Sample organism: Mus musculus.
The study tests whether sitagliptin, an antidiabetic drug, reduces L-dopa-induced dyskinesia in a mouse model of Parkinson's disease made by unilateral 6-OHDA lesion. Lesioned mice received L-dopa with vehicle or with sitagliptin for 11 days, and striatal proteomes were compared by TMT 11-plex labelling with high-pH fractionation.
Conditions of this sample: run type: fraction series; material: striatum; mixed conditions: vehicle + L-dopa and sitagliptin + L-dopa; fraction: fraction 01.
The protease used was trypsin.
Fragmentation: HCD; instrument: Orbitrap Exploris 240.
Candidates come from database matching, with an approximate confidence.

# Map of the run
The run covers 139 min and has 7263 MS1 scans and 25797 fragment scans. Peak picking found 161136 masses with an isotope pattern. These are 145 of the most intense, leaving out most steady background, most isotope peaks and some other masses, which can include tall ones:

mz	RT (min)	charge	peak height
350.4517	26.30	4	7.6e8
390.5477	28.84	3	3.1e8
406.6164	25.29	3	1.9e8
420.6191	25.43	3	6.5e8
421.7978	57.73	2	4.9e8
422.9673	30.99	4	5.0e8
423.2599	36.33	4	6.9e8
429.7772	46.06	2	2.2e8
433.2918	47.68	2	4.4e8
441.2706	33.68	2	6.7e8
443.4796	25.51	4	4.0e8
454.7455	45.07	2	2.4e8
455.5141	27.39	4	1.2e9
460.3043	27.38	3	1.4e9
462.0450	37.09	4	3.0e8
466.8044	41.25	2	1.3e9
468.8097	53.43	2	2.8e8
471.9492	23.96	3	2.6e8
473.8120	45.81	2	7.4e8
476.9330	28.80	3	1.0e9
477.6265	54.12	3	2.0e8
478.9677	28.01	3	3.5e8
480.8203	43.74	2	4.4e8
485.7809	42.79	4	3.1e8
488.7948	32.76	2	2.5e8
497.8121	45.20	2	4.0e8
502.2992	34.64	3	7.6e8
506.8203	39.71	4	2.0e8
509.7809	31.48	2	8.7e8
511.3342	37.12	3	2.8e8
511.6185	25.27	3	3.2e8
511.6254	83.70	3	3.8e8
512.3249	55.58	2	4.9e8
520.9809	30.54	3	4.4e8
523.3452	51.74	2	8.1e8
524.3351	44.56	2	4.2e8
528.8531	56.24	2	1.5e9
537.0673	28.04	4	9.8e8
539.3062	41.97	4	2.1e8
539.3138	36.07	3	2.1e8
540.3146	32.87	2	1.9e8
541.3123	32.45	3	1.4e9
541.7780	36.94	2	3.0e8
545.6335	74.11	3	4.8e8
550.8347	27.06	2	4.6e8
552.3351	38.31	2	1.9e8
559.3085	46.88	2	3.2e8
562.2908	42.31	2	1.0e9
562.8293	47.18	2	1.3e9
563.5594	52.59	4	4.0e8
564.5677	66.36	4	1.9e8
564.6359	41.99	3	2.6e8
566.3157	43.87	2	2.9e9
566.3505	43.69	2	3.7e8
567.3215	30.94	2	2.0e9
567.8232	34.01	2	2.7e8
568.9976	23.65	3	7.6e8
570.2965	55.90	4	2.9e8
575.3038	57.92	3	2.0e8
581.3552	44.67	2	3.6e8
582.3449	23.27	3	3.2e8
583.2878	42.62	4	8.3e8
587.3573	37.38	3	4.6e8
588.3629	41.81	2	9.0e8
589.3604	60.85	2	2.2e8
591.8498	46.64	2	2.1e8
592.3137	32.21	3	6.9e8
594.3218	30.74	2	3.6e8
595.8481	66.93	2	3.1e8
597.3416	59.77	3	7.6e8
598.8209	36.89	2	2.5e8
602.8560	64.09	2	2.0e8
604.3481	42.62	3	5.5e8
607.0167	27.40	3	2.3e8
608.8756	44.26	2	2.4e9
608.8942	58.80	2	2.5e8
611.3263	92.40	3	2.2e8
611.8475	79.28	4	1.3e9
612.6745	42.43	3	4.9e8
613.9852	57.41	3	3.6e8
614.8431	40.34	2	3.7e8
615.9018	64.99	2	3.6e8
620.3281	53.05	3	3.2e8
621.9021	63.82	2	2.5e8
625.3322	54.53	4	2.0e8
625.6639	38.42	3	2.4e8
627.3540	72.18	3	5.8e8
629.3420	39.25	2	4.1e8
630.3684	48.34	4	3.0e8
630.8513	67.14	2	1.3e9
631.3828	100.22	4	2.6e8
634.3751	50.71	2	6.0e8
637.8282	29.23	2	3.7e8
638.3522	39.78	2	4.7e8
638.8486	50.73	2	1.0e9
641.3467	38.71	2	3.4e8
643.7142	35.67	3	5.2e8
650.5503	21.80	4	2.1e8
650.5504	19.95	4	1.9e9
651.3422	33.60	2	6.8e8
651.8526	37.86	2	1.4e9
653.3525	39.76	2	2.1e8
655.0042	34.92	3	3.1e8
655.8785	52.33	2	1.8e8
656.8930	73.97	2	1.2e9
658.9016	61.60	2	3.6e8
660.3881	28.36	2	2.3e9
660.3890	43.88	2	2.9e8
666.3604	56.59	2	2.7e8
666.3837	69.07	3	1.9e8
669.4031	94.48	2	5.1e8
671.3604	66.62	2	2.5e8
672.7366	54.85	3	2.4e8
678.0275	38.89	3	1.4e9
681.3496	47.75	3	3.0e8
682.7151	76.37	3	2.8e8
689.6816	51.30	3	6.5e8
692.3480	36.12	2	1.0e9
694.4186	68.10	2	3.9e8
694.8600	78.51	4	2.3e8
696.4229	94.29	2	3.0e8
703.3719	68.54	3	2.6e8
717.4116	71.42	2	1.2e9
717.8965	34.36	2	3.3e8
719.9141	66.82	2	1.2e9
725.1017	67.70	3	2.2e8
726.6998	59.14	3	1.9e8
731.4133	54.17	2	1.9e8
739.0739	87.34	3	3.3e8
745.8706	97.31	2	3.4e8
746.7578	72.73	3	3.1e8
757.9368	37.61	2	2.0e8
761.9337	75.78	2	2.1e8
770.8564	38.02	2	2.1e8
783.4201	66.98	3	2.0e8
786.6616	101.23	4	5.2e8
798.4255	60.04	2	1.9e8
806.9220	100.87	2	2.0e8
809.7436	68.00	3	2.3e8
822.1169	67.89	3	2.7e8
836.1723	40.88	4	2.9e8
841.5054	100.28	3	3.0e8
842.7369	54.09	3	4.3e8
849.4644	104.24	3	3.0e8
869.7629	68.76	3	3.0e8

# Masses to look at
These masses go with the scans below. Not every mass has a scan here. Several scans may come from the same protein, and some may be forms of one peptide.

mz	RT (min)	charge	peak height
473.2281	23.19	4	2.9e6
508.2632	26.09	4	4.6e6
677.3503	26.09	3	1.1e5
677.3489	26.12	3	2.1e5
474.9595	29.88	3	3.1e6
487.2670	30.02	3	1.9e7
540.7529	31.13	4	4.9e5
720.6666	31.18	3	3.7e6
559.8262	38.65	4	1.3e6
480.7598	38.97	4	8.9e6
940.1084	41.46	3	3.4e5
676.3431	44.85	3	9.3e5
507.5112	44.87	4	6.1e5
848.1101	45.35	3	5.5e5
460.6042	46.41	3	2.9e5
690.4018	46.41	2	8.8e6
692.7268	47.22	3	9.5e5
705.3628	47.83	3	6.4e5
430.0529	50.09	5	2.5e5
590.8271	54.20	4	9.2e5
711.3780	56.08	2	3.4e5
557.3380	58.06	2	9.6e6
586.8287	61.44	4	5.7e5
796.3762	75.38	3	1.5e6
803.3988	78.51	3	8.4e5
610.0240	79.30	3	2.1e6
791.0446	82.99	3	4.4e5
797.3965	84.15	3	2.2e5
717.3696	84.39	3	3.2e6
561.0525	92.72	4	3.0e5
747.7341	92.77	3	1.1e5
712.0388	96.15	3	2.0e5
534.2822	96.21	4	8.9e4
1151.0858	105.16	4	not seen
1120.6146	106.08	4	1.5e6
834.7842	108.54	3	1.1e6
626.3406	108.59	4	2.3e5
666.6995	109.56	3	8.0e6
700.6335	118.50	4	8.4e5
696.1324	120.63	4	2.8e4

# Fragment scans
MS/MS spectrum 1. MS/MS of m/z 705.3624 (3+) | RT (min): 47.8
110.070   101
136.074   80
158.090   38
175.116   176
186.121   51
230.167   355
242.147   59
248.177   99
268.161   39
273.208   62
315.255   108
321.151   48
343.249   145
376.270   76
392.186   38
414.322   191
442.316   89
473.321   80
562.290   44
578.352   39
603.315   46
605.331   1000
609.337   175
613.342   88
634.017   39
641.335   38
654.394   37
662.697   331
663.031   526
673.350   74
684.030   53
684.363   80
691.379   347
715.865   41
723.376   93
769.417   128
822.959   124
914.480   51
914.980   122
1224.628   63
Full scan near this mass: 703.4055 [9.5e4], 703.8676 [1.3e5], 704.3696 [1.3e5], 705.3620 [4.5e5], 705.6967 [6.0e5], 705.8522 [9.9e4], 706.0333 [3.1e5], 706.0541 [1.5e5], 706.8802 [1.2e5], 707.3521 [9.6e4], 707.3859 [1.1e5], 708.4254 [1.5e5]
Annotated peaks: y5 = 605.33, cleaved tag = 230.17, a2 = 414.32, y1 = 175.12, y9-CH4SO(2+) = 609.34, b1 = 343.25, b5-CH4SO = 769.42, a1 = 315.26, b2 = 442.32, immonium Y = 136.07, prec-CH4SO(3+)+i = 684.36, prec-CH4SO(3+) = 684.03, y2-NH3 = 321.15, internal-PVA = 268.16, y1-NH3 = 158.09, y3-NH3 = 392.19, y9(2+) = 641.34, b4-CH4SO = 654.39
Suggested sequence: (tmt)-LVM(ox)EDGK(tmt)M(ox)DPVAYR [good, 90%]
From: Glutamine--tRNA ligase (Qars1, Q8BML9)

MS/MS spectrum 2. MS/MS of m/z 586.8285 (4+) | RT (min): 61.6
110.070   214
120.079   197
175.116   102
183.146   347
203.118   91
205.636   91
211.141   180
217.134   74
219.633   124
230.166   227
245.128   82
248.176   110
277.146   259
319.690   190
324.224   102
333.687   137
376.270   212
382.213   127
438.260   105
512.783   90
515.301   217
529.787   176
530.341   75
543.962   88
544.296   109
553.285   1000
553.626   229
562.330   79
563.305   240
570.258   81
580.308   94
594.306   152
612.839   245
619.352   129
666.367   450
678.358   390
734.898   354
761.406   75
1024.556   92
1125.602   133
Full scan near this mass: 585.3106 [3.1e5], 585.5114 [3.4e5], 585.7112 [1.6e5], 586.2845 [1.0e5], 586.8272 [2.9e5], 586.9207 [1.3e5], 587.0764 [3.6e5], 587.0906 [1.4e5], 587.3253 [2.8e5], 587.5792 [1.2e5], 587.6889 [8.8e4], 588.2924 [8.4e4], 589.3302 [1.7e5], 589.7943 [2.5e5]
Annotated peaks: b3 = 553.29, b4 = 666.37, y10(2+) = 678.36, y11(2+) = 734.90, internal-IP-CO = 183.15, b3(2+) = 277.15, y9(2+) = 612.84, y8(2+) = 563.31, cleaved tag = 230.17, immonium H = 110.07, internal-IP = 211.14, b4(2+) = 333.69, y8 = 1125.60, b5(2+) = 382.21, b2(2+) = 219.63, b2 = 438.26, y1 = 175.12, internal-IPI = 324.22, y7 = 1024.56, y7(2+) = 512.78, internal-LM = 245.13, b13(2+) = 761.41, internal-LM-CO = 217.13
Suggested sequence: (tmt)-AHDIPILMVTSGGYQK(tmt)R [firm, 99%]
From: Histone deacetylase 11 (Hdac11, Q91WA3)

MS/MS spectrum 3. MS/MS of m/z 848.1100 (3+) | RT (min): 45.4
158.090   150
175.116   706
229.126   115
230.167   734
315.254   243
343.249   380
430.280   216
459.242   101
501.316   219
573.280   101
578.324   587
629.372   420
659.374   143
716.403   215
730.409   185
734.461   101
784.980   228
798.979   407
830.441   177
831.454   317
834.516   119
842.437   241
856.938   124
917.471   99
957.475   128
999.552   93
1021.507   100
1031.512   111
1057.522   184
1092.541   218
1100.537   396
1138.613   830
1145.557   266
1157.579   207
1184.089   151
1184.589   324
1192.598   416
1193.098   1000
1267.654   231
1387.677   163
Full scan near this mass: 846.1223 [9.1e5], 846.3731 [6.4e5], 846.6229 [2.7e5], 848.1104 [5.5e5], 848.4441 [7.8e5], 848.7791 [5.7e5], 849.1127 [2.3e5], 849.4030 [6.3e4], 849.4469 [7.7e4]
Annotated peaks: y12-NH3 = 1138.61, cleaved tag = 230.17, y1 = 175.12, y12(2+) = 578.32, b4 = 629.37, y22(2+) = 1100.54, b1 = 343.25, y9 = 831.45, b9 = 1145.56, a1 = 315.25, prec-NH3(3+) = 842.44, y13-NH3 = 1267.65, b3 = 501.32, b20(2+) = 1092.54, b2 = 430.28, b5 = 716.40, y8 = 730.41, b6 = 830.44, b11 = 1387.68, y1-NH3 = 158.09, y7 = 659.37, y19(2+) = 957.48, y17(2+) = 856.94, y2-NH3 = 229.13, b8 = 1031.51, y20(2+) = 1021.51, b7 = 917.47
Suggested sequence: (tmt)-LSAQSNSNNIEPARTAGVSGLAR [firm, 99%]
From: E3 ubiquitin-protein ligase TRIP12 (Trip12, G5E870)

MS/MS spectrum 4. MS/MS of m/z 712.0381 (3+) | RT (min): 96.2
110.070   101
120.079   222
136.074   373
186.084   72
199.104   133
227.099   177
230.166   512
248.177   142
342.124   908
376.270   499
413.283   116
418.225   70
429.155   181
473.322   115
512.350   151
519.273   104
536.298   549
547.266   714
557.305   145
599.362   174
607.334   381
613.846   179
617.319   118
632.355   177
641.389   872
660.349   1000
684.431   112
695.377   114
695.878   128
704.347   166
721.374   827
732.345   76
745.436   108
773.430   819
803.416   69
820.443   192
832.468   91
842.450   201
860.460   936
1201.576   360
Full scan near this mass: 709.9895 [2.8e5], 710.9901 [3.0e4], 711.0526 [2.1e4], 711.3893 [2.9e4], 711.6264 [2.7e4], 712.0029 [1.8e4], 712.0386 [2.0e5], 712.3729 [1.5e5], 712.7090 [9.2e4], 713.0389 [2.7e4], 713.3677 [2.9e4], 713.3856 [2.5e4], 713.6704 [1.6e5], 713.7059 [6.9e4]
Annotated peaks: b4 = 660.35, b6 = 860.46, internal-PED = 342.12, y4 = 721.37, b5 = 773.43, b3 = 547.27, y2 = 536.30, cleaved tag = 230.17, y1 = 376.27, y3 = 607.33, b9 = 1201.58, b6-H2O = 842.45, y5 = 820.44, internal-SPED = 429.16, internal-PE = 227.10, a4 = 632.36, y4-NH3 = 704.35, internal-PE-CO = 199.10, a5 = 745.44, a3 = 519.27, a6 = 832.47, internal-NA = 186.08, b2 = 418.23, y5-NH3 = 803.42
Suggested sequence: (tmt)-GMELLSPEDLVNAC(cam)K(tmt) [firm, 99%]
From: Vacuolar protein-sorting-associated protein 36 (Vps36, Q91XD6)

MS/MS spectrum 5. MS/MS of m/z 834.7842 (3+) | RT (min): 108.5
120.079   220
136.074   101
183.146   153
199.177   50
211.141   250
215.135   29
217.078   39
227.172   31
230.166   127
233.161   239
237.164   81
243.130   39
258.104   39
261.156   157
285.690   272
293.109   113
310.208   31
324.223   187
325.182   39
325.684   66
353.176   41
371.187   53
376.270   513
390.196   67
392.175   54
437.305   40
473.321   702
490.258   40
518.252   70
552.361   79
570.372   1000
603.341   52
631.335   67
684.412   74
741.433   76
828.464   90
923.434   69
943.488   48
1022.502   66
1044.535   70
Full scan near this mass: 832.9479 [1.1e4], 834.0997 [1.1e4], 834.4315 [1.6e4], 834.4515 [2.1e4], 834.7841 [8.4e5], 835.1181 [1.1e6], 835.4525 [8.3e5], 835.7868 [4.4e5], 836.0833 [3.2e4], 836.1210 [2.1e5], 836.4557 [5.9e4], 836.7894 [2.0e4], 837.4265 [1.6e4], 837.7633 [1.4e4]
Annotated peaks: y3 = 570.37, y2 = 473.32, y1 = 376.27, y3(2+) = 285.69, internal-PI = 211.14, a2 = 233.16, immonium F = 120.08, internal-PII = 324.22, b2 = 261.16, internal-PI-CO = 183.15, cleaved tag = 230.17, internal-YE = 293.11, immonium Y = 136.07, y6 = 828.46, y2(2+) = 237.16, y3-H2O = 552.36, y5 = 741.43, y4 = 684.41, b5 = 518.25, y8 = 1044.54, b8 = 923.43, b3 = 390.20, b6 = 631.34, b9 = 1022.50, internal-YEV = 392.18, internal-LEAG = 371.19, a6 = 603.34, internal-II-CO = 199.18, y7 = 943.49, a5 = 490.26, internal-PIII = 437.31, internal-TD = 217.08, internal-EAG = 258.10, internal-LE = 243.13, internal-II = 227.17, internal-VPI = 310.21, internal-IT = 215.14
Suggested sequence: FLEAGIYEVPIIITDSGNPPK(tmt) [firm, 99%]
From: Cadherin-2 (Cdh2, P15116)

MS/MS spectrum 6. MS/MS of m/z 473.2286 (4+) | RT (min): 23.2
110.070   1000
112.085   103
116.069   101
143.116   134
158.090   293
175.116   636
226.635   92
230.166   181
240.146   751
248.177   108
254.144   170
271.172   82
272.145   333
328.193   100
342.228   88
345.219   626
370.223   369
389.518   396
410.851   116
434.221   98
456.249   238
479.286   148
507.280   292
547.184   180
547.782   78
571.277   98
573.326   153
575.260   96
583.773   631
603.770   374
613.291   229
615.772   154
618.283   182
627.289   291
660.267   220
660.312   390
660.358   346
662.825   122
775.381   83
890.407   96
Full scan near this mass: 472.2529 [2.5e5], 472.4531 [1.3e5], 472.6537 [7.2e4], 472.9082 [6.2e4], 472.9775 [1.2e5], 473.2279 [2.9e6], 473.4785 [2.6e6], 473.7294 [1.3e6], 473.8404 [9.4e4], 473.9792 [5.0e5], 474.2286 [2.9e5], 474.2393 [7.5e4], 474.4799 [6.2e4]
Annotated peaks: immonium H = 110.07, y1 = 175.12, y3 = 345.22, y11(2+) = 660.31, y10(2+) = 603.77, b2-CH4SO = 370.22, y6 = 660.36, y1-NH3 = 158.09, b3-CH4SO = 507.28, y4-H2O = 456.25, cleaved tag = 230.17, internal-C(cam)RDD = 547.18, b8(2+) = 615.77, y5 = 573.33, b8(3+) = 410.85, immonium R-NH3 = 112.09, y3-NH3 = 328.19, b3 = 571.28, b2 = 434.22, y8 = 890.41, y7 = 775.38, y2-NH3 = 271.17
Suggested sequence: (tmt)-M(ox)GHLC(cam)RDDSVEGLR [firm, 99%]
From: Vacuolar protein-sorting-associated protein 36 (Vps36, Q91XD6)

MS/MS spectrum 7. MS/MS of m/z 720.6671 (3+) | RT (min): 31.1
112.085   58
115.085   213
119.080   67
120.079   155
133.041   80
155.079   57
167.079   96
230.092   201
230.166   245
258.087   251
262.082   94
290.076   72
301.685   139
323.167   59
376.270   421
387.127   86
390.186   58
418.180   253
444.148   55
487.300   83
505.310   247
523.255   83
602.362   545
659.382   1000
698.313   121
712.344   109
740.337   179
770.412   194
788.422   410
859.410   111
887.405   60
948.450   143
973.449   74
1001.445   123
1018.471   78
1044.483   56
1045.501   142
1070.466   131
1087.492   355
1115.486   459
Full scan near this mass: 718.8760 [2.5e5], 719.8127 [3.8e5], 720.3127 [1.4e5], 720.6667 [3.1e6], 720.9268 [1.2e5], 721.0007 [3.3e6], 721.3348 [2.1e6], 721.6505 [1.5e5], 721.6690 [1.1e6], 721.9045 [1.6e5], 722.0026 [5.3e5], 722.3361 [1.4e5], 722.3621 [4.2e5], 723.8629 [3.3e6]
Annotated peaks: y4 = 659.38, y3 = 602.36, b10 = 1115.49, y1 = 376.27, y5 = 788.42, a10 = 1087.49, b3 = 418.18, internal-PC(cam) = 258.09, y2 = 505.31, cleaved tag = 230.17, internal-PC(cam)-CO = 230.09, y5-H2O = 770.41, b6 = 740.34, immonium F = 120.08, y6 = 948.45, y7 = 1045.50, y3(2+) = 301.69, b9 = 1001.45, a7 = 859.41, a6 = 712.34, b2 = 262.08, internal-PC(cam)E = 387.13, y7(2+) = 523.26, y2-H2O = 487.30, immonium C(cam) = 133.04, a9 = 973.45, internal-C(cam)E = 290.08, b7 = 887.41, internal-PPQ = 323.17, a3 = 390.19, immonium R-NH3 = 112.09, internal-GP = 155.08, internal-PC(cam)EG = 444.15
Suggested sequence: TC(cam)RPPQFGGNPC(cam)EGPEK(tmt) [firm, 99%]
From: Adhesion G protein-coupled receptor B1 (Adgrb1, Q3UHD1)

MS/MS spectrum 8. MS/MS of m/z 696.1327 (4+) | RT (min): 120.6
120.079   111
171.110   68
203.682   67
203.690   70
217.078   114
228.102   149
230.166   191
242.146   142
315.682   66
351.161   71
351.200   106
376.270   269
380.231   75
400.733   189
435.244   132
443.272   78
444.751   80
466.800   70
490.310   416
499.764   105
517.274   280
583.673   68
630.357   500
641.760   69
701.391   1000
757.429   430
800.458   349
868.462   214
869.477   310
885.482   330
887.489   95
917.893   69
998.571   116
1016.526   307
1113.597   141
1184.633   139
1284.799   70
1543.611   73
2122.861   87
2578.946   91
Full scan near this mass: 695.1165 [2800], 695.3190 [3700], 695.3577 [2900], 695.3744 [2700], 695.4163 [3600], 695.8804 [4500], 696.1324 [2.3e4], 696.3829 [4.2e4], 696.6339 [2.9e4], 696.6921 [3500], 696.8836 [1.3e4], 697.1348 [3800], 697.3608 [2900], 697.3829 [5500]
Annotated peaks: b5 = 701.39, b4 = 630.36, y5 = 757.43, y2 = 490.31, b6 = 800.46, y6 = 885.48, b7-H2O = 869.48, b8 = 1016.53, b3 = 517.27, y1 = 376.27, y6-NH3 = 868.46, cleaved tag = 230.17, internal-LQ = 242.15, y8 = 1113.60, y9 = 1184.63, y7 = 998.57, internal-SE = 217.08, b7 = 887.49, internal-AV = 171.11
Suggested sequence: (tmt)-ASELAVSEVAGLLQADLQN(-nh3)GLNK(tmt) [fair, 70%]
From: Calcium-transporting ATPase type 2C member 1 (Atp2c1, Q80XR2), if the peptide is right

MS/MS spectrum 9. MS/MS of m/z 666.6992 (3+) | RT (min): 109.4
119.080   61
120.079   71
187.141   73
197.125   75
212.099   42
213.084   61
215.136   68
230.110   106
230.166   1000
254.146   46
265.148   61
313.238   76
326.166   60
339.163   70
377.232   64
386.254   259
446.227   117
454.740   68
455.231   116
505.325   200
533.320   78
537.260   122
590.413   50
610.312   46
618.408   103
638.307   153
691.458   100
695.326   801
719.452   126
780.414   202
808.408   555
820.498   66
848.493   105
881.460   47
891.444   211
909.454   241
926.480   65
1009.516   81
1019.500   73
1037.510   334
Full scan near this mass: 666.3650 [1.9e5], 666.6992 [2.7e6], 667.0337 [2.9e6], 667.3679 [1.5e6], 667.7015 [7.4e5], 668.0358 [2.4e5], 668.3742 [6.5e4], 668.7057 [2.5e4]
Annotated peaks: nothing assigned
Suggested sequence: none found

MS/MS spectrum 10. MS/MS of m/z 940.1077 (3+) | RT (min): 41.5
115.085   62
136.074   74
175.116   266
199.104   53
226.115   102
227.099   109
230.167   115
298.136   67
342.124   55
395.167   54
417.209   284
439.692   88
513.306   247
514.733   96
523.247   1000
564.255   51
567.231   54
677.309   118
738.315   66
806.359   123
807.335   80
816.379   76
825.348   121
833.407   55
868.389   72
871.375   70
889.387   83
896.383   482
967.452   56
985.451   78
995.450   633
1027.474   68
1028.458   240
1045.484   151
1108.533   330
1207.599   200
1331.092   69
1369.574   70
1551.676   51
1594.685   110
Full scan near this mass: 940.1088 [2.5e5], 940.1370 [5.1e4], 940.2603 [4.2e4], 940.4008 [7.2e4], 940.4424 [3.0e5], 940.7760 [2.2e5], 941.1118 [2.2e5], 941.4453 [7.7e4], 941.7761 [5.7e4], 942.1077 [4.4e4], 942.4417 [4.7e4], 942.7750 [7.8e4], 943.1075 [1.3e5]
Annotated peaks: y9(2+) = 523.25, b8 = 995.45, b7 = 896.38, b9 = 1108.53, y7(2+) = 417.21, y1 = 175.12, y9-NH3 = 1028.46, b10 = 1207.60, y9 = 1045.48, y14(2+) = 806.36, b6 = 825.35, y6 = 677.31, cleaved tag = 230.17, y14-NH3 = 1594.69, internal-PE = 227.10, internal-PQ = 226.12, y9-NH3(2+) = 514.73, b6-H2O = 807.34, y7-NH3 = 816.38, a7 = 868.39, y12-NH3 = 1369.57, y9-H2O = 1027.47, b5 = 738.32, a8 = 967.45, internal-PED = 342.12, y7 = 833.41, internal-PQPED = 567.23, internal-PE-CO = 199.10, b3 = 564.26
Suggested sequence: (tmt)-SC(cam)SSSSAVIVPQPEDPDRANTSER [good, 90%]
From: E3 ubiquitin-protein ligase TRIP12 (Trip12, G5E870)

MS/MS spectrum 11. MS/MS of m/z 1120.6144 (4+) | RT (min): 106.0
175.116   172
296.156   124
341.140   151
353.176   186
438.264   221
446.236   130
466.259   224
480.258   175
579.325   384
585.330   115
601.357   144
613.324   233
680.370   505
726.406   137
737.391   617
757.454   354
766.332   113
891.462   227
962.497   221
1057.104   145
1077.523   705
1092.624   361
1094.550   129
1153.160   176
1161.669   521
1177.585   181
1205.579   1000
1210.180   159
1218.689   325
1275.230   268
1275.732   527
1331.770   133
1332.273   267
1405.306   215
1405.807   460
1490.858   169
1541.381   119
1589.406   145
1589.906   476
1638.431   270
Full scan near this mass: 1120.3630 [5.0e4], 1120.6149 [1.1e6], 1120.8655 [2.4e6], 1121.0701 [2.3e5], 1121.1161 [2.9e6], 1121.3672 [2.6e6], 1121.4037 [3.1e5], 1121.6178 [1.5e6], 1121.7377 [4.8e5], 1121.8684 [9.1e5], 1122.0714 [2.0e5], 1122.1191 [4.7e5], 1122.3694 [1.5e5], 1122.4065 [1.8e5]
Annotated peaks: b10 = 1205.58, b9 = 1077.52, b5 = 737.39, y21(2+)+i = 1275.73, y19(2+) = 1161.67, b4 = 680.37, y27(2+)+i = 1589.91, y23(2+)+i = 1405.81, b3 = 579.33, y6 = 757.45, y20(2+) = 1218.69, y21(2+) = 1275.23, y22(2+)+i = 1332.27, internal-PPTGIF = 613.32, b7 = 891.46, internal-PPTGI = 466.26, internal-IINP = 438.26, b8 = 962.50, y23(2+) = 1405.31, internal-PPTG = 353.18, a10 = 1177.59, y19-NH3(2+) = 1153.16, b2 = 480.26, y1 = 175.12, y20-NH3(2+) = 1210.18, internal-DQP = 341.14, y27(2+) = 1589.41, y5 = 601.36, y22(2+) = 1331.77, internal-PPT = 296.16
Suggested sequence: (tmt)-YSVTGPGADQPPTGIFIINPISGQLSVTK(tmt)PLDRELIAR [good, 90%]
From: Cadherin-2 (Cdh2, P15116)

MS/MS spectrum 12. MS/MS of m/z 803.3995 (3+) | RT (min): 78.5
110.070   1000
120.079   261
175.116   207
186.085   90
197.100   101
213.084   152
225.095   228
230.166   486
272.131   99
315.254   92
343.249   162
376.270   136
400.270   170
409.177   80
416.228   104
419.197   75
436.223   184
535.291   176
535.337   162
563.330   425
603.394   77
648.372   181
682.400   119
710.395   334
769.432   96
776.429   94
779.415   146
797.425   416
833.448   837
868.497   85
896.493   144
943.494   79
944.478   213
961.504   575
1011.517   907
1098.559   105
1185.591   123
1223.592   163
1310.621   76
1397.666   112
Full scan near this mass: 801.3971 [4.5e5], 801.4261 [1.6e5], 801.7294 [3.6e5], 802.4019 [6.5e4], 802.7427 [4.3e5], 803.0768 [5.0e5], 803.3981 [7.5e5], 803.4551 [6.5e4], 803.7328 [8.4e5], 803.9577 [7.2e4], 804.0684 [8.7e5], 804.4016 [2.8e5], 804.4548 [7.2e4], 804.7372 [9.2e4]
Annotated peaks: immonium H = 110.07, b7 = 1011.52, y7 = 833.45, y8 = 961.50, cleaved tag = 230.17, b3 = 563.33, b5 = 797.43, b4 = 710.40, immonium F = 120.08, internal-SH = 225.10, y8-NH3 = 944.48, y1 = 175.12, y3 = 436.22, y5 = 648.37, y4 = 535.29, b2 = 400.27, b9 = 1223.59, b1 = 343.25, a3 = 535.34, internal-DP = 213.08, b5-H2O = 779.42, b6 = 896.49, y10 = 1185.59, a4 = 682.40, y12 = 1397.67, y9 = 1098.56, internal-SH-CO = 197.10, y2-NH3 = 272.13, a5 = 769.43, y6 = 776.43, a1 = 315.25, internal-QG = 186.09, a6 = 868.50, b10 = 1310.62, y3-NH3 = 419.20
Suggested sequence: (tmt)-LGYFSVDPDSHQGQIVFNR [firm, 99%]
From: Glutamine--tRNA ligase (Qars1, Q8BML9)

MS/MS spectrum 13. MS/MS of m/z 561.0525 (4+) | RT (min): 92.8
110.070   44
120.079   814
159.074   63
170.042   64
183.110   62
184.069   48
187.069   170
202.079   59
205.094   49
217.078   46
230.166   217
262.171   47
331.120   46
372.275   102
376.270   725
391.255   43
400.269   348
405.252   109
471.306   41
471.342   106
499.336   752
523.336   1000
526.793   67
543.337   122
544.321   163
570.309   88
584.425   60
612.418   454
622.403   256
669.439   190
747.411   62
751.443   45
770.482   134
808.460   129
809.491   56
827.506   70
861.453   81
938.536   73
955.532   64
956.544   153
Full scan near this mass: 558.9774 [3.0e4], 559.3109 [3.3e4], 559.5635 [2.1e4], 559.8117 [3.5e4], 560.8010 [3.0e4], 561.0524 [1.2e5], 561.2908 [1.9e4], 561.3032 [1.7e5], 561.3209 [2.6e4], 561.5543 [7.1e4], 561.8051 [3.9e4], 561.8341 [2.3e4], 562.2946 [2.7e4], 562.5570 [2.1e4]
Annotated peaks: y2 = 523.34, immonium F = 120.08, b3 = 499.34, y1 = 376.27, b4 = 612.42, b2 = 400.27, y3 = 622.40, cleaved tag = 230.17, b5 = 669.44, internal-GE = 187.07, b8 = 956.54, b6 = 770.48, y5 = 808.46, a3 = 471.34, a2 = 372.28, b8-H2O = 938.54, b7 = 827.51, y6 = 955.53, internal-GT = 159.07, a4 = 584.43, internal-NS = 202.08, b7-H2O = 809.49, internal-FG = 205.09, internal-NS-H2O = 184.07, y2(2+) = 262.17, internal-ENS = 331.12, internal-SE = 217.08, y4 = 751.44
Suggested sequence: (tmt)-GIVIGTGENSEFGEVFK(tmt) [firm, 99%]
From: Calcium-transporting ATPase type 2C member 1 (Atp2c1, Q80XR2)

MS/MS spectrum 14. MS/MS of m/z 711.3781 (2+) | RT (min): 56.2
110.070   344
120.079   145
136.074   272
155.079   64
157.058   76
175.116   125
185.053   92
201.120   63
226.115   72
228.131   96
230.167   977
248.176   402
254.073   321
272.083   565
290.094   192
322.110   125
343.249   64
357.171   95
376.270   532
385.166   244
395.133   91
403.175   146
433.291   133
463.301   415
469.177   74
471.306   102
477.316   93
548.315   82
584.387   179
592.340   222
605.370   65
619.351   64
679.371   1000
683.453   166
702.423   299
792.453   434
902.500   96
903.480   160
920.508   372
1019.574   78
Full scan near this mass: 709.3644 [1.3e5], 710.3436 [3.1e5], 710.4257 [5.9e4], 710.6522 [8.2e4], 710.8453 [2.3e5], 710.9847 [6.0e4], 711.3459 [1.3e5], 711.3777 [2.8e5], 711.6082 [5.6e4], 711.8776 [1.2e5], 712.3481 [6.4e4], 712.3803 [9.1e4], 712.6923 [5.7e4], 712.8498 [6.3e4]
Annotated peaks: y4 = 679.37, cleaved tag = 230.17, b3-H2O = 272.08, y1 = 376.27, y5 = 792.45, y2 = 463.30, y6 = 920.51, b4-H2O = 385.17, y3 = 592.34, b3 = 290.09, y6-NH3 = 903.48, b4 = 403.18, internal-VQ = 228.13, y6-H2O = 902.50, b2-H2O = 185.05, y7 = 1019.57, internal-SL = 201.12
Suggested sequence: DSSLVQLSESK(tmt) [firm, 99%]
From: Calcium-binding and coiled-coil domain-containing protein 1 (Calcoco1, Q8CGU1)

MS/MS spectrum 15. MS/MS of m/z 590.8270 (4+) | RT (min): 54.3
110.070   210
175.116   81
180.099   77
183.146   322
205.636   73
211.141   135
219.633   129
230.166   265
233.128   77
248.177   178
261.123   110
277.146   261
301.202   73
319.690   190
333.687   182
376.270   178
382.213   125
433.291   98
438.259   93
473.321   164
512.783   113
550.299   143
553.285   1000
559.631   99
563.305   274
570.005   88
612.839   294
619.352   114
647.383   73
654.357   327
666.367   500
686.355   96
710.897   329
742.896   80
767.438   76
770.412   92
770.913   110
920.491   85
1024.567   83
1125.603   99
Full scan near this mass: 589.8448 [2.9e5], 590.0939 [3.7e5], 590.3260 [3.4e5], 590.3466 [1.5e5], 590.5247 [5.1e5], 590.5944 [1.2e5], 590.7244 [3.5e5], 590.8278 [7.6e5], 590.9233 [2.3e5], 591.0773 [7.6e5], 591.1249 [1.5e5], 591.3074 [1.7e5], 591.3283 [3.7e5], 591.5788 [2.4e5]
Against scan 2, the neutral mass is about 15.99 Da heavier. The peaks in common include scan 2's b4(2+), b5(2+), y1, y7, y7(2+), y8, y8(2+) and y9(2+). Moved by the same mass, divided by the ion's charge: that scan's y10(2+) to 686.36, y11(2+) to 742.90.
Annotated peaks: b3 = 553.29, b4 = 666.37, y11-CH4SO(2+) = 710.90, y10-CH4SO(2+) = 654.36, internal-IP-CO = 183.15, y9(2+) = 612.84, y8(2+) = 563.31, cleaved tag = 230.17, b3(2+) = 277.15, immonium H = 110.07, b4(2+) = 333.69, internal-IP = 211.14, b2(2+) = 219.63, b5(2+) = 382.21, y7(2+) = 512.78, internal-LM(ox) = 261.12, y8 = 1125.60, y10(2+) = 686.36, b2 = 438.26, y7 = 1024.57, y1 = 175.12, y11(2+) = 742.90, internal-LM(ox)-CO = 233.13, b1 = 301.20
Suggested sequence: (tmt)-AHDIPILM(ox)VTSGGYQK(tmt)R [firm, 99%]
From: Histone deacetylase 11 (Hdac11, Q91WA3)

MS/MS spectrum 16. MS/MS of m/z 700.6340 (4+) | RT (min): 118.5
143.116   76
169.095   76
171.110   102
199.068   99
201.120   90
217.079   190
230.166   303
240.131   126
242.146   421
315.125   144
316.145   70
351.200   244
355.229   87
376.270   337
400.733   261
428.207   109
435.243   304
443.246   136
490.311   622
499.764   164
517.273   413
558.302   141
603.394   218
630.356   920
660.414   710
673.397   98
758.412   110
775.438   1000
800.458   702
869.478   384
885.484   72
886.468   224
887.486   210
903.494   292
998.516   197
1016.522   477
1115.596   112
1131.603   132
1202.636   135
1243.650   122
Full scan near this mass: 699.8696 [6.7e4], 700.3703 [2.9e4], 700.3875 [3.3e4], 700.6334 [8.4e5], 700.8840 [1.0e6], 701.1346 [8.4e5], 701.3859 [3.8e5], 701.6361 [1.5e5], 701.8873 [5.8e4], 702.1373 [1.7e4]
Annotated peaks: y5 = 775.44, b4 = 630.36, y4 = 660.41, b6 = 800.46, y2 = 490.31, b8 = 1016.52, internal-LQ = 242.15, b3 = 517.27, b7-H2O = 869.48, y1 = 376.27, cleaved tag = 230.17, y6 = 903.49, y6-NH3 = 886.47, y3 = 603.39, b7 = 887.49, b8-H2O = 998.52, internal-SE = 217.08, internal-QAD = 315.13, y9 = 1202.64, y8 = 1131.60, b11 = 1243.65, b9 = 1115.60, y5-NH3 = 758.41, internal-LQAD = 428.21, internal-AV = 171.11, internal-SE-H2O = 199.07, internal-LLQ = 355.23, internal-AV-CO = 143.12, internal-VSE = 316.15
Suggested sequence: (tmt)-ASELAVSEVAGLLQADLQN(deam)GLNK(tmt) [firm, 99%]
From: Calcium-transporting ATPase type 2C member 1 (Atp2c1, Q80XR2)

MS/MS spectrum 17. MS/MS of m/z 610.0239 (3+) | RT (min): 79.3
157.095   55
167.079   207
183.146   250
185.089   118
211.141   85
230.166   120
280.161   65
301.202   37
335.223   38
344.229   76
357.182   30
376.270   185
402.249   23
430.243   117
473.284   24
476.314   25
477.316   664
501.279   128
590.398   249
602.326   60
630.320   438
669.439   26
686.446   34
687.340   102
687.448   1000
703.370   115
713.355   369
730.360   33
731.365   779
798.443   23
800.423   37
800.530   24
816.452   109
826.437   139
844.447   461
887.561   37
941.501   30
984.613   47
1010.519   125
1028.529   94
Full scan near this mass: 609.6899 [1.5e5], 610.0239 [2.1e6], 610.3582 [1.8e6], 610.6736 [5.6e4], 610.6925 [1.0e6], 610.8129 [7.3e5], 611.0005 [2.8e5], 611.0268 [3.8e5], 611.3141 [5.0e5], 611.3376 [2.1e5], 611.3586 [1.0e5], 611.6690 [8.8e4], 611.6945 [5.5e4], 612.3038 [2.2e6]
Annotated peaks: y4 = 687.45, b5 = 731.37, y2 = 477.32, b6 = 844.45, b4 = 630.32, b5-H2O = 713.36, internal-LP-CO = 183.15, y3 = 590.40, internal-PS-H2O = 167.08, y1 = 376.27, b6-H2O = 826.44, b3 = 501.28, b8-H2O = 1010.52, cleaved tag = 230.17, internal-PS = 185.09, b2 = 430.24, a5 = 703.37, a6 = 816.45, b8 = 1028.53, internal-LP = 211.14, y4(2+) = 344.23, a4 = 602.33, internal-PS-CO = 157.10, y7 = 984.61, y4-H2O(2+) = 335.22, b1 = 301.20, y6 = 887.56, b7 = 941.50, y4-H2O = 669.44, y5 = 800.53, a3 = 473.28, a2 = 402.25
Suggested sequence: (tmt)-AEAETLPSLPITK(tmt) [firm, 99%]
From: Bifunctional 3'-phosphoadenosine 5'-phosphosulfate synthase 2 (Papss2, O88428)

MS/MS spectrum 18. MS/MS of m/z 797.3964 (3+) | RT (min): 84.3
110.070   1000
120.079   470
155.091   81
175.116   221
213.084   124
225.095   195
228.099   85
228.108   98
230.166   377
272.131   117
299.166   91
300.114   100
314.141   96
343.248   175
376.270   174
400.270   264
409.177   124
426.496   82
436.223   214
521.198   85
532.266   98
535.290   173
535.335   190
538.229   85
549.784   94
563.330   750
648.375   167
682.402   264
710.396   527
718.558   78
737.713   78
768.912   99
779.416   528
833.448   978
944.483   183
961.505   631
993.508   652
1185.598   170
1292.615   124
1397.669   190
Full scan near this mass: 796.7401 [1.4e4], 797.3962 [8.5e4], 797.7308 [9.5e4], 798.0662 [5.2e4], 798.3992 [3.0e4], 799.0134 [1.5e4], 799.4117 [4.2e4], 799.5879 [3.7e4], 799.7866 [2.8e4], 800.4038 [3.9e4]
Against scan 12, this peptide measures about 18.01 Da lighter. The peaks in common include that scan's y1, y3, y4, y5, y7, y8, y10 and y12. Shifted by that mass: scan 12's b5 to 779.42, b7 to 993.51, b10 to 1292.62.
Annotated peaks: immonium H = 110.07, y7 = 833.45, b3 = 563.33, b7 = 993.51, y8 = 961.51, b5 = 779.42, b4 = 710.40, immonium F = 120.08, cleaved tag = 230.17, b2 = 400.27, a4 = 682.40, y1 = 175.12, y3 = 436.22, internal-SH = 225.10, y12 = 1397.67, a3 = 535.34, y8-NH3 = 944.48, b1 = 343.25, y4 = 535.29, y10 = 1185.60, y5 = 648.38, b10 = 1292.62, internal-DP = 213.08, y2-NH3 = 272.13, internal-PDS = 300.11, internal-QGQ = 314.14, y9(2+) = 549.78, internal-GQI = 299.17
Suggested sequence: (tmt)-LGYFS(-h2o)VDPDSHQGQIVFNR [fair, 80%]; else (tmt)-LGYFSVD(-h2o)PDSHQGQIVFNR [speculative, 10%]
From: Glutamine--tRNA ligase (Qars1, Q8BML9)

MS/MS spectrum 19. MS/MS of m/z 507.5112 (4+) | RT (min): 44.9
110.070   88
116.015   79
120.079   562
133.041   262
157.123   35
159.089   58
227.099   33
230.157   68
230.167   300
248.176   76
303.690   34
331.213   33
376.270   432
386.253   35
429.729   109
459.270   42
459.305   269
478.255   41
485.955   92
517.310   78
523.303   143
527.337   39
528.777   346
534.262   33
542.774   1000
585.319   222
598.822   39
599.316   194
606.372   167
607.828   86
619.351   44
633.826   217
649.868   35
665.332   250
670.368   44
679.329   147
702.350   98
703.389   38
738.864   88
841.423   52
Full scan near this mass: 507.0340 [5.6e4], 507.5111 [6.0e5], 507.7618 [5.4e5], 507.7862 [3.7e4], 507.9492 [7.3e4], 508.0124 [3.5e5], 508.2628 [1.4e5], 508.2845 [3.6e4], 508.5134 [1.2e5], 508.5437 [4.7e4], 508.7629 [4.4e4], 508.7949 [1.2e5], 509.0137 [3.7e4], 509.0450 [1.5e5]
Annotated peaks: b7(2+) = 542.77, immonium F = 120.08, y1 = 376.27, cleaved tag = 230.17, y2-CH4SO = 459.31, immonium C(cam) = 133.04, b8(2+) = 599.32, y3-CH4SO = 606.37, b9(2+) = 679.33, y2 = 523.30, b5(2+) = 429.73, b4 = 702.35, b5-NH3 = 841.42, y3 = 670.37, b2 = 459.27, b6(2+) = 478.26, internal-PE = 227.10, b7-NH3(2+) = 534.26, b1 = 331.21
Suggested sequence: (tmt)-TQQDRPEIC(cam)FM(ox)K(tmt) [firm, 99%]
From: Calcium-transporting ATPase type 2C member 1 (Atp2c1, Q80XR2)

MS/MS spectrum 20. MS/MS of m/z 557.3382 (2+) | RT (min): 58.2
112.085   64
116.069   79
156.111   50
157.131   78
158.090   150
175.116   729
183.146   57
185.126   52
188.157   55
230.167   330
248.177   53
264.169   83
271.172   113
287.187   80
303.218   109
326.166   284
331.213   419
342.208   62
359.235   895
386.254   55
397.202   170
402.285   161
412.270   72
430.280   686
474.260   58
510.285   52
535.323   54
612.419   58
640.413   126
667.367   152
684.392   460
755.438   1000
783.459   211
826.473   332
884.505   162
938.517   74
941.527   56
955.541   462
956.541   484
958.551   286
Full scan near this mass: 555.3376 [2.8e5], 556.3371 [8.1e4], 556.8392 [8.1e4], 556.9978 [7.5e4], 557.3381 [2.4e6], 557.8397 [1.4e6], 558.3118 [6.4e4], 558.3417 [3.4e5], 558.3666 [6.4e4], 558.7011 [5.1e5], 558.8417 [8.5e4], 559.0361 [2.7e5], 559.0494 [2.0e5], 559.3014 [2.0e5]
Annotated peaks: b5 = 755.44, y3 = 359.24, y1 = 175.12, b2 = 430.28, y6 = 684.39, b1 = 331.21, b6 = 826.47, cleaved tag = 230.17, internal-PLD = 326.17, y7 = 783.46, internal-PLDA = 397.20, a2 = 402.29, y6-NH3 = 667.37, y1-NH3 = 158.09, b4 = 640.41, y2-NH3 = 271.17, a1 = 303.22, internal-AL-CO = 157.13, b2-H2O = 412.27, immonium R-NH3 = 112.09, y3-NH3 = 342.21, y4 = 474.26, a4 = 612.42, internal-AL = 185.13, internal-PLDAL = 510.29
Suggested sequence: (tmt)-TVPLDALR [firm, 99%]
From: Adhesion G protein-coupled receptor B1 (Adgrb1, Q3UHD1)

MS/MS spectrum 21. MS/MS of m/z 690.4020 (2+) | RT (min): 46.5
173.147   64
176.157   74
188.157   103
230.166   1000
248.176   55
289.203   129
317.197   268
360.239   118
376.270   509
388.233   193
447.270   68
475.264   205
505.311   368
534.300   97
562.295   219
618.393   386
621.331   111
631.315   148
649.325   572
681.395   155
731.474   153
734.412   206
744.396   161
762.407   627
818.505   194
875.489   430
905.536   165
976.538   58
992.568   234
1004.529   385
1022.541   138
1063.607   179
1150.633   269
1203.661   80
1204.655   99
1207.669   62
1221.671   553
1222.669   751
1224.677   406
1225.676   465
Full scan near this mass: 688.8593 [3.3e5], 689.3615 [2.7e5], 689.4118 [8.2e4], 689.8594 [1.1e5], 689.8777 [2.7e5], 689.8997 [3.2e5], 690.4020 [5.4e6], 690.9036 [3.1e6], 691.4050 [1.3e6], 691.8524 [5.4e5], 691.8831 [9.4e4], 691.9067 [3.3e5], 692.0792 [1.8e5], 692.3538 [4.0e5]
Annotated peaks: cleaved tag = 230.17, b6 = 762.41, b5 = 649.33, y1 = 376.27, b7 = 875.49, y3 = 618.39, b8 = 1004.53, y2 = 505.31, b1 = 317.20, y7 = 992.57, b4 = 562.30, a6 = 734.41, b3 = 475.26, y5 = 818.51, b2 = 388.23, y8 = 1063.61, y6 = 905.54, b6-H2O = 744.40, prec-H2O(2+) = 681.40, y4 = 731.47, b5-H2O = 631.32, a1 = 289.20, a2 = 360.24, a5 = 621.33, a4 = 534.30, a3 = 447.27, a8 = 976.54
Suggested sequence: (tmt)-SASSSLLEK(tmt) [firm, 99%]
From: Protein phosphatase 1 regulatory subunit 12C (Ppp1r12c, Q3UMT1)

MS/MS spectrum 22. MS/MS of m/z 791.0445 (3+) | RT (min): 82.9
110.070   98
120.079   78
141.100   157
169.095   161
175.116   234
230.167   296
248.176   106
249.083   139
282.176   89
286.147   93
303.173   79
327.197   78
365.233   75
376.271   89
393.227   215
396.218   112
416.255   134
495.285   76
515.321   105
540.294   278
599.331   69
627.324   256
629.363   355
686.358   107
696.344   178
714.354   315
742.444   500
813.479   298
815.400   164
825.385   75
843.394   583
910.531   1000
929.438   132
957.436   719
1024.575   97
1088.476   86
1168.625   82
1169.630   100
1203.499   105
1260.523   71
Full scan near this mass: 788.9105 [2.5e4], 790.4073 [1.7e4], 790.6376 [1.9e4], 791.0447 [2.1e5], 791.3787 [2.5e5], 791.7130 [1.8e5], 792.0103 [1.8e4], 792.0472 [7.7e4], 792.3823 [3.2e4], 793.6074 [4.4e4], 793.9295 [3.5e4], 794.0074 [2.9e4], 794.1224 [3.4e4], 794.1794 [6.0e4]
Annotated peaks: y8 = 910.53, b6 = 957.44, b5 = 843.39, y6 = 742.44, y5 = 629.36, b4 = 714.35, y7 = 813.48, cleaved tag = 230.17, b2 = 540.29, b3 = 627.32, y1 = 175.12, b1 = 393.23, b4-H2O = 696.34, a5 = 815.40, internal-PA = 169.10, internal-PA-CO = 141.10, y3 = 416.26, a6 = 929.44, internal-NPAL = 396.22, a4 = 686.36, y4 = 515.32, b8 = 1203.50, y11+i = 1169.63, y9 = 1024.58, y2-NH3 = 286.15, internal-PAL = 282.18, b7 = 1088.48, y11 = 1168.63, y2 = 303.17, internal-LNV = 327.20, immonium F = 120.08, internal-PALNV = 495.29, a1 = 365.23, b5-H2O = 825.39, b9 = 1260.52, a3 = 599.33
Suggested sequence: (tmt)-YFSSENMDGSNPALNVLQR [firm, 99%]
From: E3 ubiquitin-protein ligase TRIP12 (Trip12, G5E870)

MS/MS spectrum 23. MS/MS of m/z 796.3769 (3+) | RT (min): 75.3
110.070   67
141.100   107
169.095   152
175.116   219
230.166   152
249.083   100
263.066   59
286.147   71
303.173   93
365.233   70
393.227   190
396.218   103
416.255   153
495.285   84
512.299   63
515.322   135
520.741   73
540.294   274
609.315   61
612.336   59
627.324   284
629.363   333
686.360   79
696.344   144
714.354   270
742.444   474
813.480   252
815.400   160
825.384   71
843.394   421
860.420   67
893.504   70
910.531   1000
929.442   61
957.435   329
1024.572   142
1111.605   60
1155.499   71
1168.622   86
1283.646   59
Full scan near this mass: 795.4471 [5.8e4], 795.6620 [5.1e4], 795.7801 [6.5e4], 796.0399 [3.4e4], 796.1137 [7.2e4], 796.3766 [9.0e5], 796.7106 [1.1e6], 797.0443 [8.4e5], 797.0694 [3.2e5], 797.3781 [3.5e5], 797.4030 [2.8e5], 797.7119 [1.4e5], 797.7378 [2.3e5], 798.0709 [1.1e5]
Compared with scan 22, this peptide measures about 16.00 Da heavier. Shared peaks include scan 22's y3, y4, y5, y6, y7, y8, y9 and y11.
Annotated peaks: y8 = 910.53, y6 = 742.44, b5 = 843.39, y5 = 629.36, b6 = 957.44, b3 = 627.32, b2 = 540.29, b4 = 714.35, y7 = 813.48, y1 = 175.12, b1 = 393.23, a5 = 815.40, y3 = 416.26, internal-PA = 169.10, cleaved tag = 230.17, b4-H2O = 696.34, y9 = 1024.57, y4 = 515.32, internal-PA-CO = 141.10, internal-NPAL = 396.22, y2 = 303.17, y11 = 1168.62, internal-PALNV = 495.29, a4 = 686.36, b8-CH4SO = 1155.50, y2-NH3 = 286.15, b5-H2O = 825.38, y8-NH3 = 893.50, a1 = 365.23, a2 = 512.30, b3-H2O = 609.32, a6 = 929.44, y10 = 1111.61, y5-NH3 = 612.34, internal-M(ox)D = 263.07, y12 = 1283.65
Suggested sequence: (tmt)-YFSSENM(ox)DGSNPALNVLQR [firm, 99%]
From: E3 ubiquitin-protein ligase TRIP12 (Trip12, G5E870)

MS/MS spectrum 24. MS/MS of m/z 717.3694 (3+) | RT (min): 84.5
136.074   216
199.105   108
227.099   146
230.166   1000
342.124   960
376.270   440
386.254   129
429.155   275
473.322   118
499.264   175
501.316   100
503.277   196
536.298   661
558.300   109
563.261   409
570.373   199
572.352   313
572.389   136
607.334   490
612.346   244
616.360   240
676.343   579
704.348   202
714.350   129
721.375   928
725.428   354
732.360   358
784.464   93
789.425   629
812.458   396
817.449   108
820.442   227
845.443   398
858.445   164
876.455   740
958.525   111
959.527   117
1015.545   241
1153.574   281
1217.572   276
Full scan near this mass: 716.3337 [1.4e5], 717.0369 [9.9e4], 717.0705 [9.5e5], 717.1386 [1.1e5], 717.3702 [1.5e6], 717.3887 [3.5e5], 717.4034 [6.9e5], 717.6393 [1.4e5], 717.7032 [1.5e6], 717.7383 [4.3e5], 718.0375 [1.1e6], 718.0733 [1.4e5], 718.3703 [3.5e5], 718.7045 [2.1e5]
Compared with scan 4, this peptide measures about 15.99 Da heavier. Shared peaks include scan 4's y1, y2, y3, y4 and y5. Moved by the same mass: that scan's b3 to 563.26, b4 to 676.34, b5 to 789.43, b6 to 876.46, b9 to 1217.57.
Annotated peaks: cleaved tag = 230.17, internal-PED = 342.12, y4 = 721.38, b6 = 876.46, y2 = 536.30, b5 = 789.43, b4 = 676.34, y3 = 607.33, y1 = 376.27, b3 = 563.26, b6-CH4SO = 812.46, b5-CH4SO = 725.43, b9-CH4SO = 1153.57, b9 = 1217.57, internal-SPED = 429.16, b4-CH4SO = 612.35, y5 = 820.44, y4-NH3 = 704.35, b3-CH4SO = 499.26, b6-H2O = 858.45, internal-PE = 227.10, internal-PE-CO = 199.11
Suggested sequence: (tmt)-GM(ox)ELLSPEDLVNAC(cam)K(tmt) [firm, 99%]
From: Vacuolar protein-sorting-associated protein 36 (Vps36, Q91XD6)

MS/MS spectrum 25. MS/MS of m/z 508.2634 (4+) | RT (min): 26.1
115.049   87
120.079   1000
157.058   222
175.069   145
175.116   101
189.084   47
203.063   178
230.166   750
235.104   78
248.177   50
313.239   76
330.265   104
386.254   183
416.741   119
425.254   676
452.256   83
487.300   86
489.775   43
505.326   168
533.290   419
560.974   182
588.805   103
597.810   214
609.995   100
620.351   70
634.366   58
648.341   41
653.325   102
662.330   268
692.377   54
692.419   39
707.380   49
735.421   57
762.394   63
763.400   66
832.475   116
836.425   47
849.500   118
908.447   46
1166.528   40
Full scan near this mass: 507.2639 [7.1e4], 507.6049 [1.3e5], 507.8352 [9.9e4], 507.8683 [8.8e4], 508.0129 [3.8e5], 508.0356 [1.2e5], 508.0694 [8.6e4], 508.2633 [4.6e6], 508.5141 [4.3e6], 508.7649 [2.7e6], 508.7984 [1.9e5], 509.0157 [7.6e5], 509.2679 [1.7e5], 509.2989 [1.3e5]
Annotated peaks: immonium F = 120.08, cleaved tag = 230.17, y5(2+) = 425.25, y7(2+) = 533.29, y9(2+) = 662.33, y8(2+) = 597.81, y10(3+) = 560.97, b2 = 203.06, internal-FK(tmt) = 505.33, a2 = 175.07, y5-NH3(2+) = 416.74, y5 = 849.50, y5-NH3 = 832.48, y8-H2O(2+) = 588.81, y9-H2O(2+) = 653.33, y1 = 175.12, y11(3+) = 610.00, internal-K(tmt)E = 487.30, internal-DFK(tmt) = 620.35, internal-FK(tmt)E = 634.37, y4-NH3 = 735.42, b4 = 707.38, b5 = 836.43, y6(2+) = 489.78, y12(3+) = 648.34
Suggested sequence: SDFK(tmt)EESEPGYK(tmt)R [firm, 99%]
From: Glutamine--tRNA ligase (Qars1, Q8BML9)

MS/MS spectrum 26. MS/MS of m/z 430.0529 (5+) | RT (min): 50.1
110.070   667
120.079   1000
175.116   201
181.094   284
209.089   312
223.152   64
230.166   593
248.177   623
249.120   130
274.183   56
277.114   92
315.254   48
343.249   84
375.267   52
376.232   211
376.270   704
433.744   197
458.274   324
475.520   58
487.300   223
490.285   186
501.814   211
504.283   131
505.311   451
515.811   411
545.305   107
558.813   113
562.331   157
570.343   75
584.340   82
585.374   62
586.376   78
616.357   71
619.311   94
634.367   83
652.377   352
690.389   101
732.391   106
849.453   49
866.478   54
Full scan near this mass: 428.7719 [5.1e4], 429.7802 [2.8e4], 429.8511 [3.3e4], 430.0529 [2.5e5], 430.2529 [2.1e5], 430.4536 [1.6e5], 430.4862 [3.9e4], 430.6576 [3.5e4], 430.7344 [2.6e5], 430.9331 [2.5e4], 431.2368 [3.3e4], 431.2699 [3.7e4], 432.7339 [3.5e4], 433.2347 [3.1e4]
Annotated peaks: nothing assigned
Suggested sequence: unassigned

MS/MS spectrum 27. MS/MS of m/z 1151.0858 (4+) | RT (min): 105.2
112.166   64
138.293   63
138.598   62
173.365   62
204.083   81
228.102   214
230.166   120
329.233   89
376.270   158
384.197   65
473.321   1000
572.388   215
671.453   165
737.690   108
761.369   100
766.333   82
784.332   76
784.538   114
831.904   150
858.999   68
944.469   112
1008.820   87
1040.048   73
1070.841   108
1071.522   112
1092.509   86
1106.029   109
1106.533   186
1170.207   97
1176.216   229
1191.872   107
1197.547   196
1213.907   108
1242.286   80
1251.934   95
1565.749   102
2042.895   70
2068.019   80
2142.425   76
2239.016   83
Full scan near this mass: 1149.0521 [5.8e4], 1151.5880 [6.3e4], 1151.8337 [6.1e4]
Annotated peaks: y2 = 473.32, y3 = 572.39, b30(3+) = 1197.55, y4 = 671.45, y1 = 376.27, b12(2+) = 831.90, cleaved tag = 230.17, y5 = 784.54, b16-H2O(2+) = 1071.52, b5 = 761.37, b1 = 329.23
Suggested sequence: (tmt)-VC(cam)GQSPPFQFREPRPM(ox)DELVTLEEADGGSDILLVVPK(tmt) picked at isotope +1 [good, 85%]
From: Calcium-binding and coiled-coil domain-containing protein 1 (Calcoco1, Q8CGU1)

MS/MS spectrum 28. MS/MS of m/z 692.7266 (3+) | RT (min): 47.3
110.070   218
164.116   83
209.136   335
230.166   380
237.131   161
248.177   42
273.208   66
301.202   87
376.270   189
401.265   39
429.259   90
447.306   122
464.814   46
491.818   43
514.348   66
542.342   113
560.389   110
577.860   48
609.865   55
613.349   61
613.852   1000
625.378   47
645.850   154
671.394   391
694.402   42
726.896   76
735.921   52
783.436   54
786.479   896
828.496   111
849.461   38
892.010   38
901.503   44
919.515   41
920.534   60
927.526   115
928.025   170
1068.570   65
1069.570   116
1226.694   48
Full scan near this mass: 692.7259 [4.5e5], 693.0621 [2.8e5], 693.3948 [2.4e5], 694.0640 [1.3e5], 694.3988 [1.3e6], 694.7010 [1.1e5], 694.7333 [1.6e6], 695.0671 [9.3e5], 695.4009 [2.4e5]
Annotated peaks: y5 = 786.48, prec-CH4SO(3+) = 671.39, cleaved tag = 230.17, y1 = 376.27, b7(2+) = 645.85, y2 = 447.31, b3 = 542.34, y3 = 560.39, b2 = 429.26, b1 = 301.20, a3 = 514.35, a1 = 273.21, b7-CH4SO = 1226.69, b4-CH4SO = 625.38, y6 = 901.50, y8(2+) = 694.40, a2 = 401.27
Suggested sequence: (tmt)-AQLM(ox)K(tmt)EDPELAK(tmt) [firm, 99%]
From: E3 ubiquitin-protein ligase TRIP12 (Trip12, G5E870)

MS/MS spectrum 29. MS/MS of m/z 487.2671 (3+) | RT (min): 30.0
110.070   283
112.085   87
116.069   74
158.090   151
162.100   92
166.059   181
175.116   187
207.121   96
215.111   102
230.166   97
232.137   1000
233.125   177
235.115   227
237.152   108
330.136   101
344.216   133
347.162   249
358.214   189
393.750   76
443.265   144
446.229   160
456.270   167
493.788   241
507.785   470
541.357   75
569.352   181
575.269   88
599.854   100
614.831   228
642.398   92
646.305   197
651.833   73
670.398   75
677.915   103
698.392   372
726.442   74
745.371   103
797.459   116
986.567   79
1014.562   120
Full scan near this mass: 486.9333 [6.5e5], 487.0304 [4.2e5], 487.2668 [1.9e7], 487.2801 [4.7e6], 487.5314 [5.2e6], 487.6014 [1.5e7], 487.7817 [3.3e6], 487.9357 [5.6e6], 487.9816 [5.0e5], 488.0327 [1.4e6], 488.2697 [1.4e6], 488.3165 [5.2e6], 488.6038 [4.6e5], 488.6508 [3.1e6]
Annotated peaks: y2 = 232.14, b7(2+) = 507.79, b4-NH3 = 698.39, y3 = 347.16, b9(2+) = 614.83, y6 = 646.31, b4(2+) = 358.21, y1 = 175.12, b3-NH3 = 569.35, b2-NH3 = 456.27, y4 = 446.23, y1-NH3 = 158.09, b6(2+) = 443.27, b7 = 1014.56, b5-NH3 = 797.46, b2(2+) = 237.15, y7 = 745.37, y2-NH3 = 215.11, y3-NH3 = 330.14, cleaved tag = 230.17, y5 = 575.27, immonium R-NH3 = 112.09, a7 = 986.57
Suggested sequence: (tmt)-SRLEVAEVN(deam)GR [firm, 99%]
From: Calcium-binding and coiled-coil domain-containing protein 1 (Calcoco1, Q8CGU1)

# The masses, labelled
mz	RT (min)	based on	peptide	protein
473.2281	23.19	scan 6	(tmt)-M(ox)GHLC(cam)RDDSVEGLR	Vps36
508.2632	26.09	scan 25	SDFK(tmt)EESEPGYK(tmt)R	Qars1
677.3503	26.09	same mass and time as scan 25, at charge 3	SDFK(tmt)EESEPGYK(tmt)R	Qars1
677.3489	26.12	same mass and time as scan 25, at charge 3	SDFK(tmt)EESEPGYK(tmt)R	Qars1
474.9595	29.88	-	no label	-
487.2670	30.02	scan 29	(tmt)-SRLEVAEVN(deam)GR	Calcoco1
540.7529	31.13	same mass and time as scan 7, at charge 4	TC(cam)RPPQFGGNPC(cam)EGPEK(tmt)	Adgrb1
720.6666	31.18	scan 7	TC(cam)RPPQFGGNPC(cam)EGPEK(tmt)	Adgrb1
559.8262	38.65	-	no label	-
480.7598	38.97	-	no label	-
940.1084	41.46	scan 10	(tmt)-SC(cam)SSSSAVIVPQPEDPDRANTSER	Trip12
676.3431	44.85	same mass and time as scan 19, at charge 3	(tmt)-TQQDRPEIC(cam)FM(ox)K(tmt)	Atp2c1
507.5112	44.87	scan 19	(tmt)-TQQDRPEIC(cam)FM(ox)K(tmt)	Atp2c1
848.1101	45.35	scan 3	(tmt)-LSAQSNSNNIEPARTAGVSGLAR	Trip12
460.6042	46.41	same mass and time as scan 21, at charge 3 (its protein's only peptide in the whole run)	(tmt)-SASSSLLEK(tmt)	Ppp1r12c (rests on one peptide)
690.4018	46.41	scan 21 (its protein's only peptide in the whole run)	(tmt)-SASSSLLEK(tmt)	Ppp1r12c (rests on one peptide)
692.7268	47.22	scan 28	(tmt)-AQLM(ox)K(tmt)EDPELAK(tmt)	Trip12
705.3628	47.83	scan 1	(tmt)-LVM(ox)EDGK(tmt)M(ox)DPVAYR	Qars1
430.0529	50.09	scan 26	no label	-
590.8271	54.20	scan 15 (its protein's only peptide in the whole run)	(tmt)-AHDIPILM(ox)VTSGGYQK(tmt)R	Hdac11 (rests on one peptide)
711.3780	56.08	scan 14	DSSLVQLSESK(tmt)	Calcoco1
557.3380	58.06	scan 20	(tmt)-TVPLDALR	Adgrb1
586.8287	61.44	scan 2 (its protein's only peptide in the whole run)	(tmt)-AHDIPILMVTSGGYQK(tmt)R	Hdac11 (rests on one peptide)
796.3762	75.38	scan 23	(tmt)-YFSSENM(ox)DGSNPALNVLQR	Trip12
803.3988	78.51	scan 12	(tmt)-LGYFSVDPDSHQGQIVFNR	Qars1
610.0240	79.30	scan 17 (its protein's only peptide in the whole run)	(tmt)-AEAETLPSLPITK(tmt)	Papss2 (rests on one peptide)
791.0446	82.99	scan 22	(tmt)-YFSSENMDGSNPALNVLQR	Trip12
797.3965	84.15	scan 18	(tmt)-LGYFS(-h2o)VDPDSHQGQIVFNR (site uncertain)	Qars1
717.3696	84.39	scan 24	(tmt)-GM(ox)ELLSPEDLVNAC(cam)K(tmt)	Vps36
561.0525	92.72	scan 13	(tmt)-GIVIGTGENSEFGEVFK(tmt)	Atp2c1
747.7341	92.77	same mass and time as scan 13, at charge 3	(tmt)-GIVIGTGENSEFGEVFK(tmt)	Atp2c1
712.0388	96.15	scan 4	(tmt)-GMELLSPEDLVNAC(cam)K(tmt)	Vps36
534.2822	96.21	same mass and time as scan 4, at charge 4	(tmt)-GMELLSPEDLVNAC(cam)K(tmt)	Vps36
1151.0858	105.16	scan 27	(tmt)-VC(cam)GQSPPFQFREPRPM(ox)DELVTLEEADGGSDILLVVPK(tmt) picked at isotope +1	Calcoco1
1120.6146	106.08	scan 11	(tmt)-YSVTGPGADQPPTGIFIINPISGQLSVTK(tmt)PLDRELIAR	Cdh2
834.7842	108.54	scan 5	FLEAGIYEVPIIITDSGNPPK(tmt)	Cdh2
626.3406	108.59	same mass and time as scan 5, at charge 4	FLEAGIYEVPIIITDSGNPPK(tmt)	Cdh2
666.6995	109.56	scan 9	no label	-
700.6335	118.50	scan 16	(tmt)-ASELAVSEVAGLLQADLQN(deam)GLNK(tmt)	Atp2c1
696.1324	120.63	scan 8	(tmt)-ASELAVSEVAGLLQADLQN(-nh3)GLNK(tmt) (uncertain)	Atp2c1, if the peptide is right

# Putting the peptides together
- Scans 1, 12, 18 and 25: 3 peptides of Glutamine--tRNA ligase (Qars1, Q8BML9). These scans cover residues 406-419, 617-629 and 746-764 of its 775 residues.
- Scans 3, 10, 22, 23 and 28: 4 peptides of E3 ubiquitin-protein ligase TRIP12 (Trip12, G5E870). These scans cover residues 34-57, 854-865, 1086-1108 and 1137-1155 of its 2025 residues.
- Scans 4, 6 and 24: 2 peptides of Vacuolar protein-sorting-associated protein 36 (Vps36, Q91XD6). These scans cover residues 278-292 and 363-376 of its 386 residues.
- Scans 5 and 11: 2 peptides of Cadherin-2 (Cdh2, P15116). These scans cover residues 195-232 and 670-690 of its 906 residues.
- Scans 7 and 20: 2 peptides of Adhesion G protein-coupled receptor B1 (Adgrb1, Q3UHD1). These scans cover residues 435-451 and 911-918 of its 1582 residues.
- Scans 13, 16 and 19: 3 peptides of Calcium-transporting ATPase type 2C member 1 (Atp2c1, Q80XR2). These scans cover residues 26-48, 229-245 and 468-479 of its 918 residues. Scan 8 may belong here too.
- Scans 14, 27 and 29: 3 peptides of Calcium-binding and coiled-coil domain-containing protein 1 (Calcoco1, Q8CGU1). These scans cover residues 109-145, 383-393 and 459-469 of its 691 residues.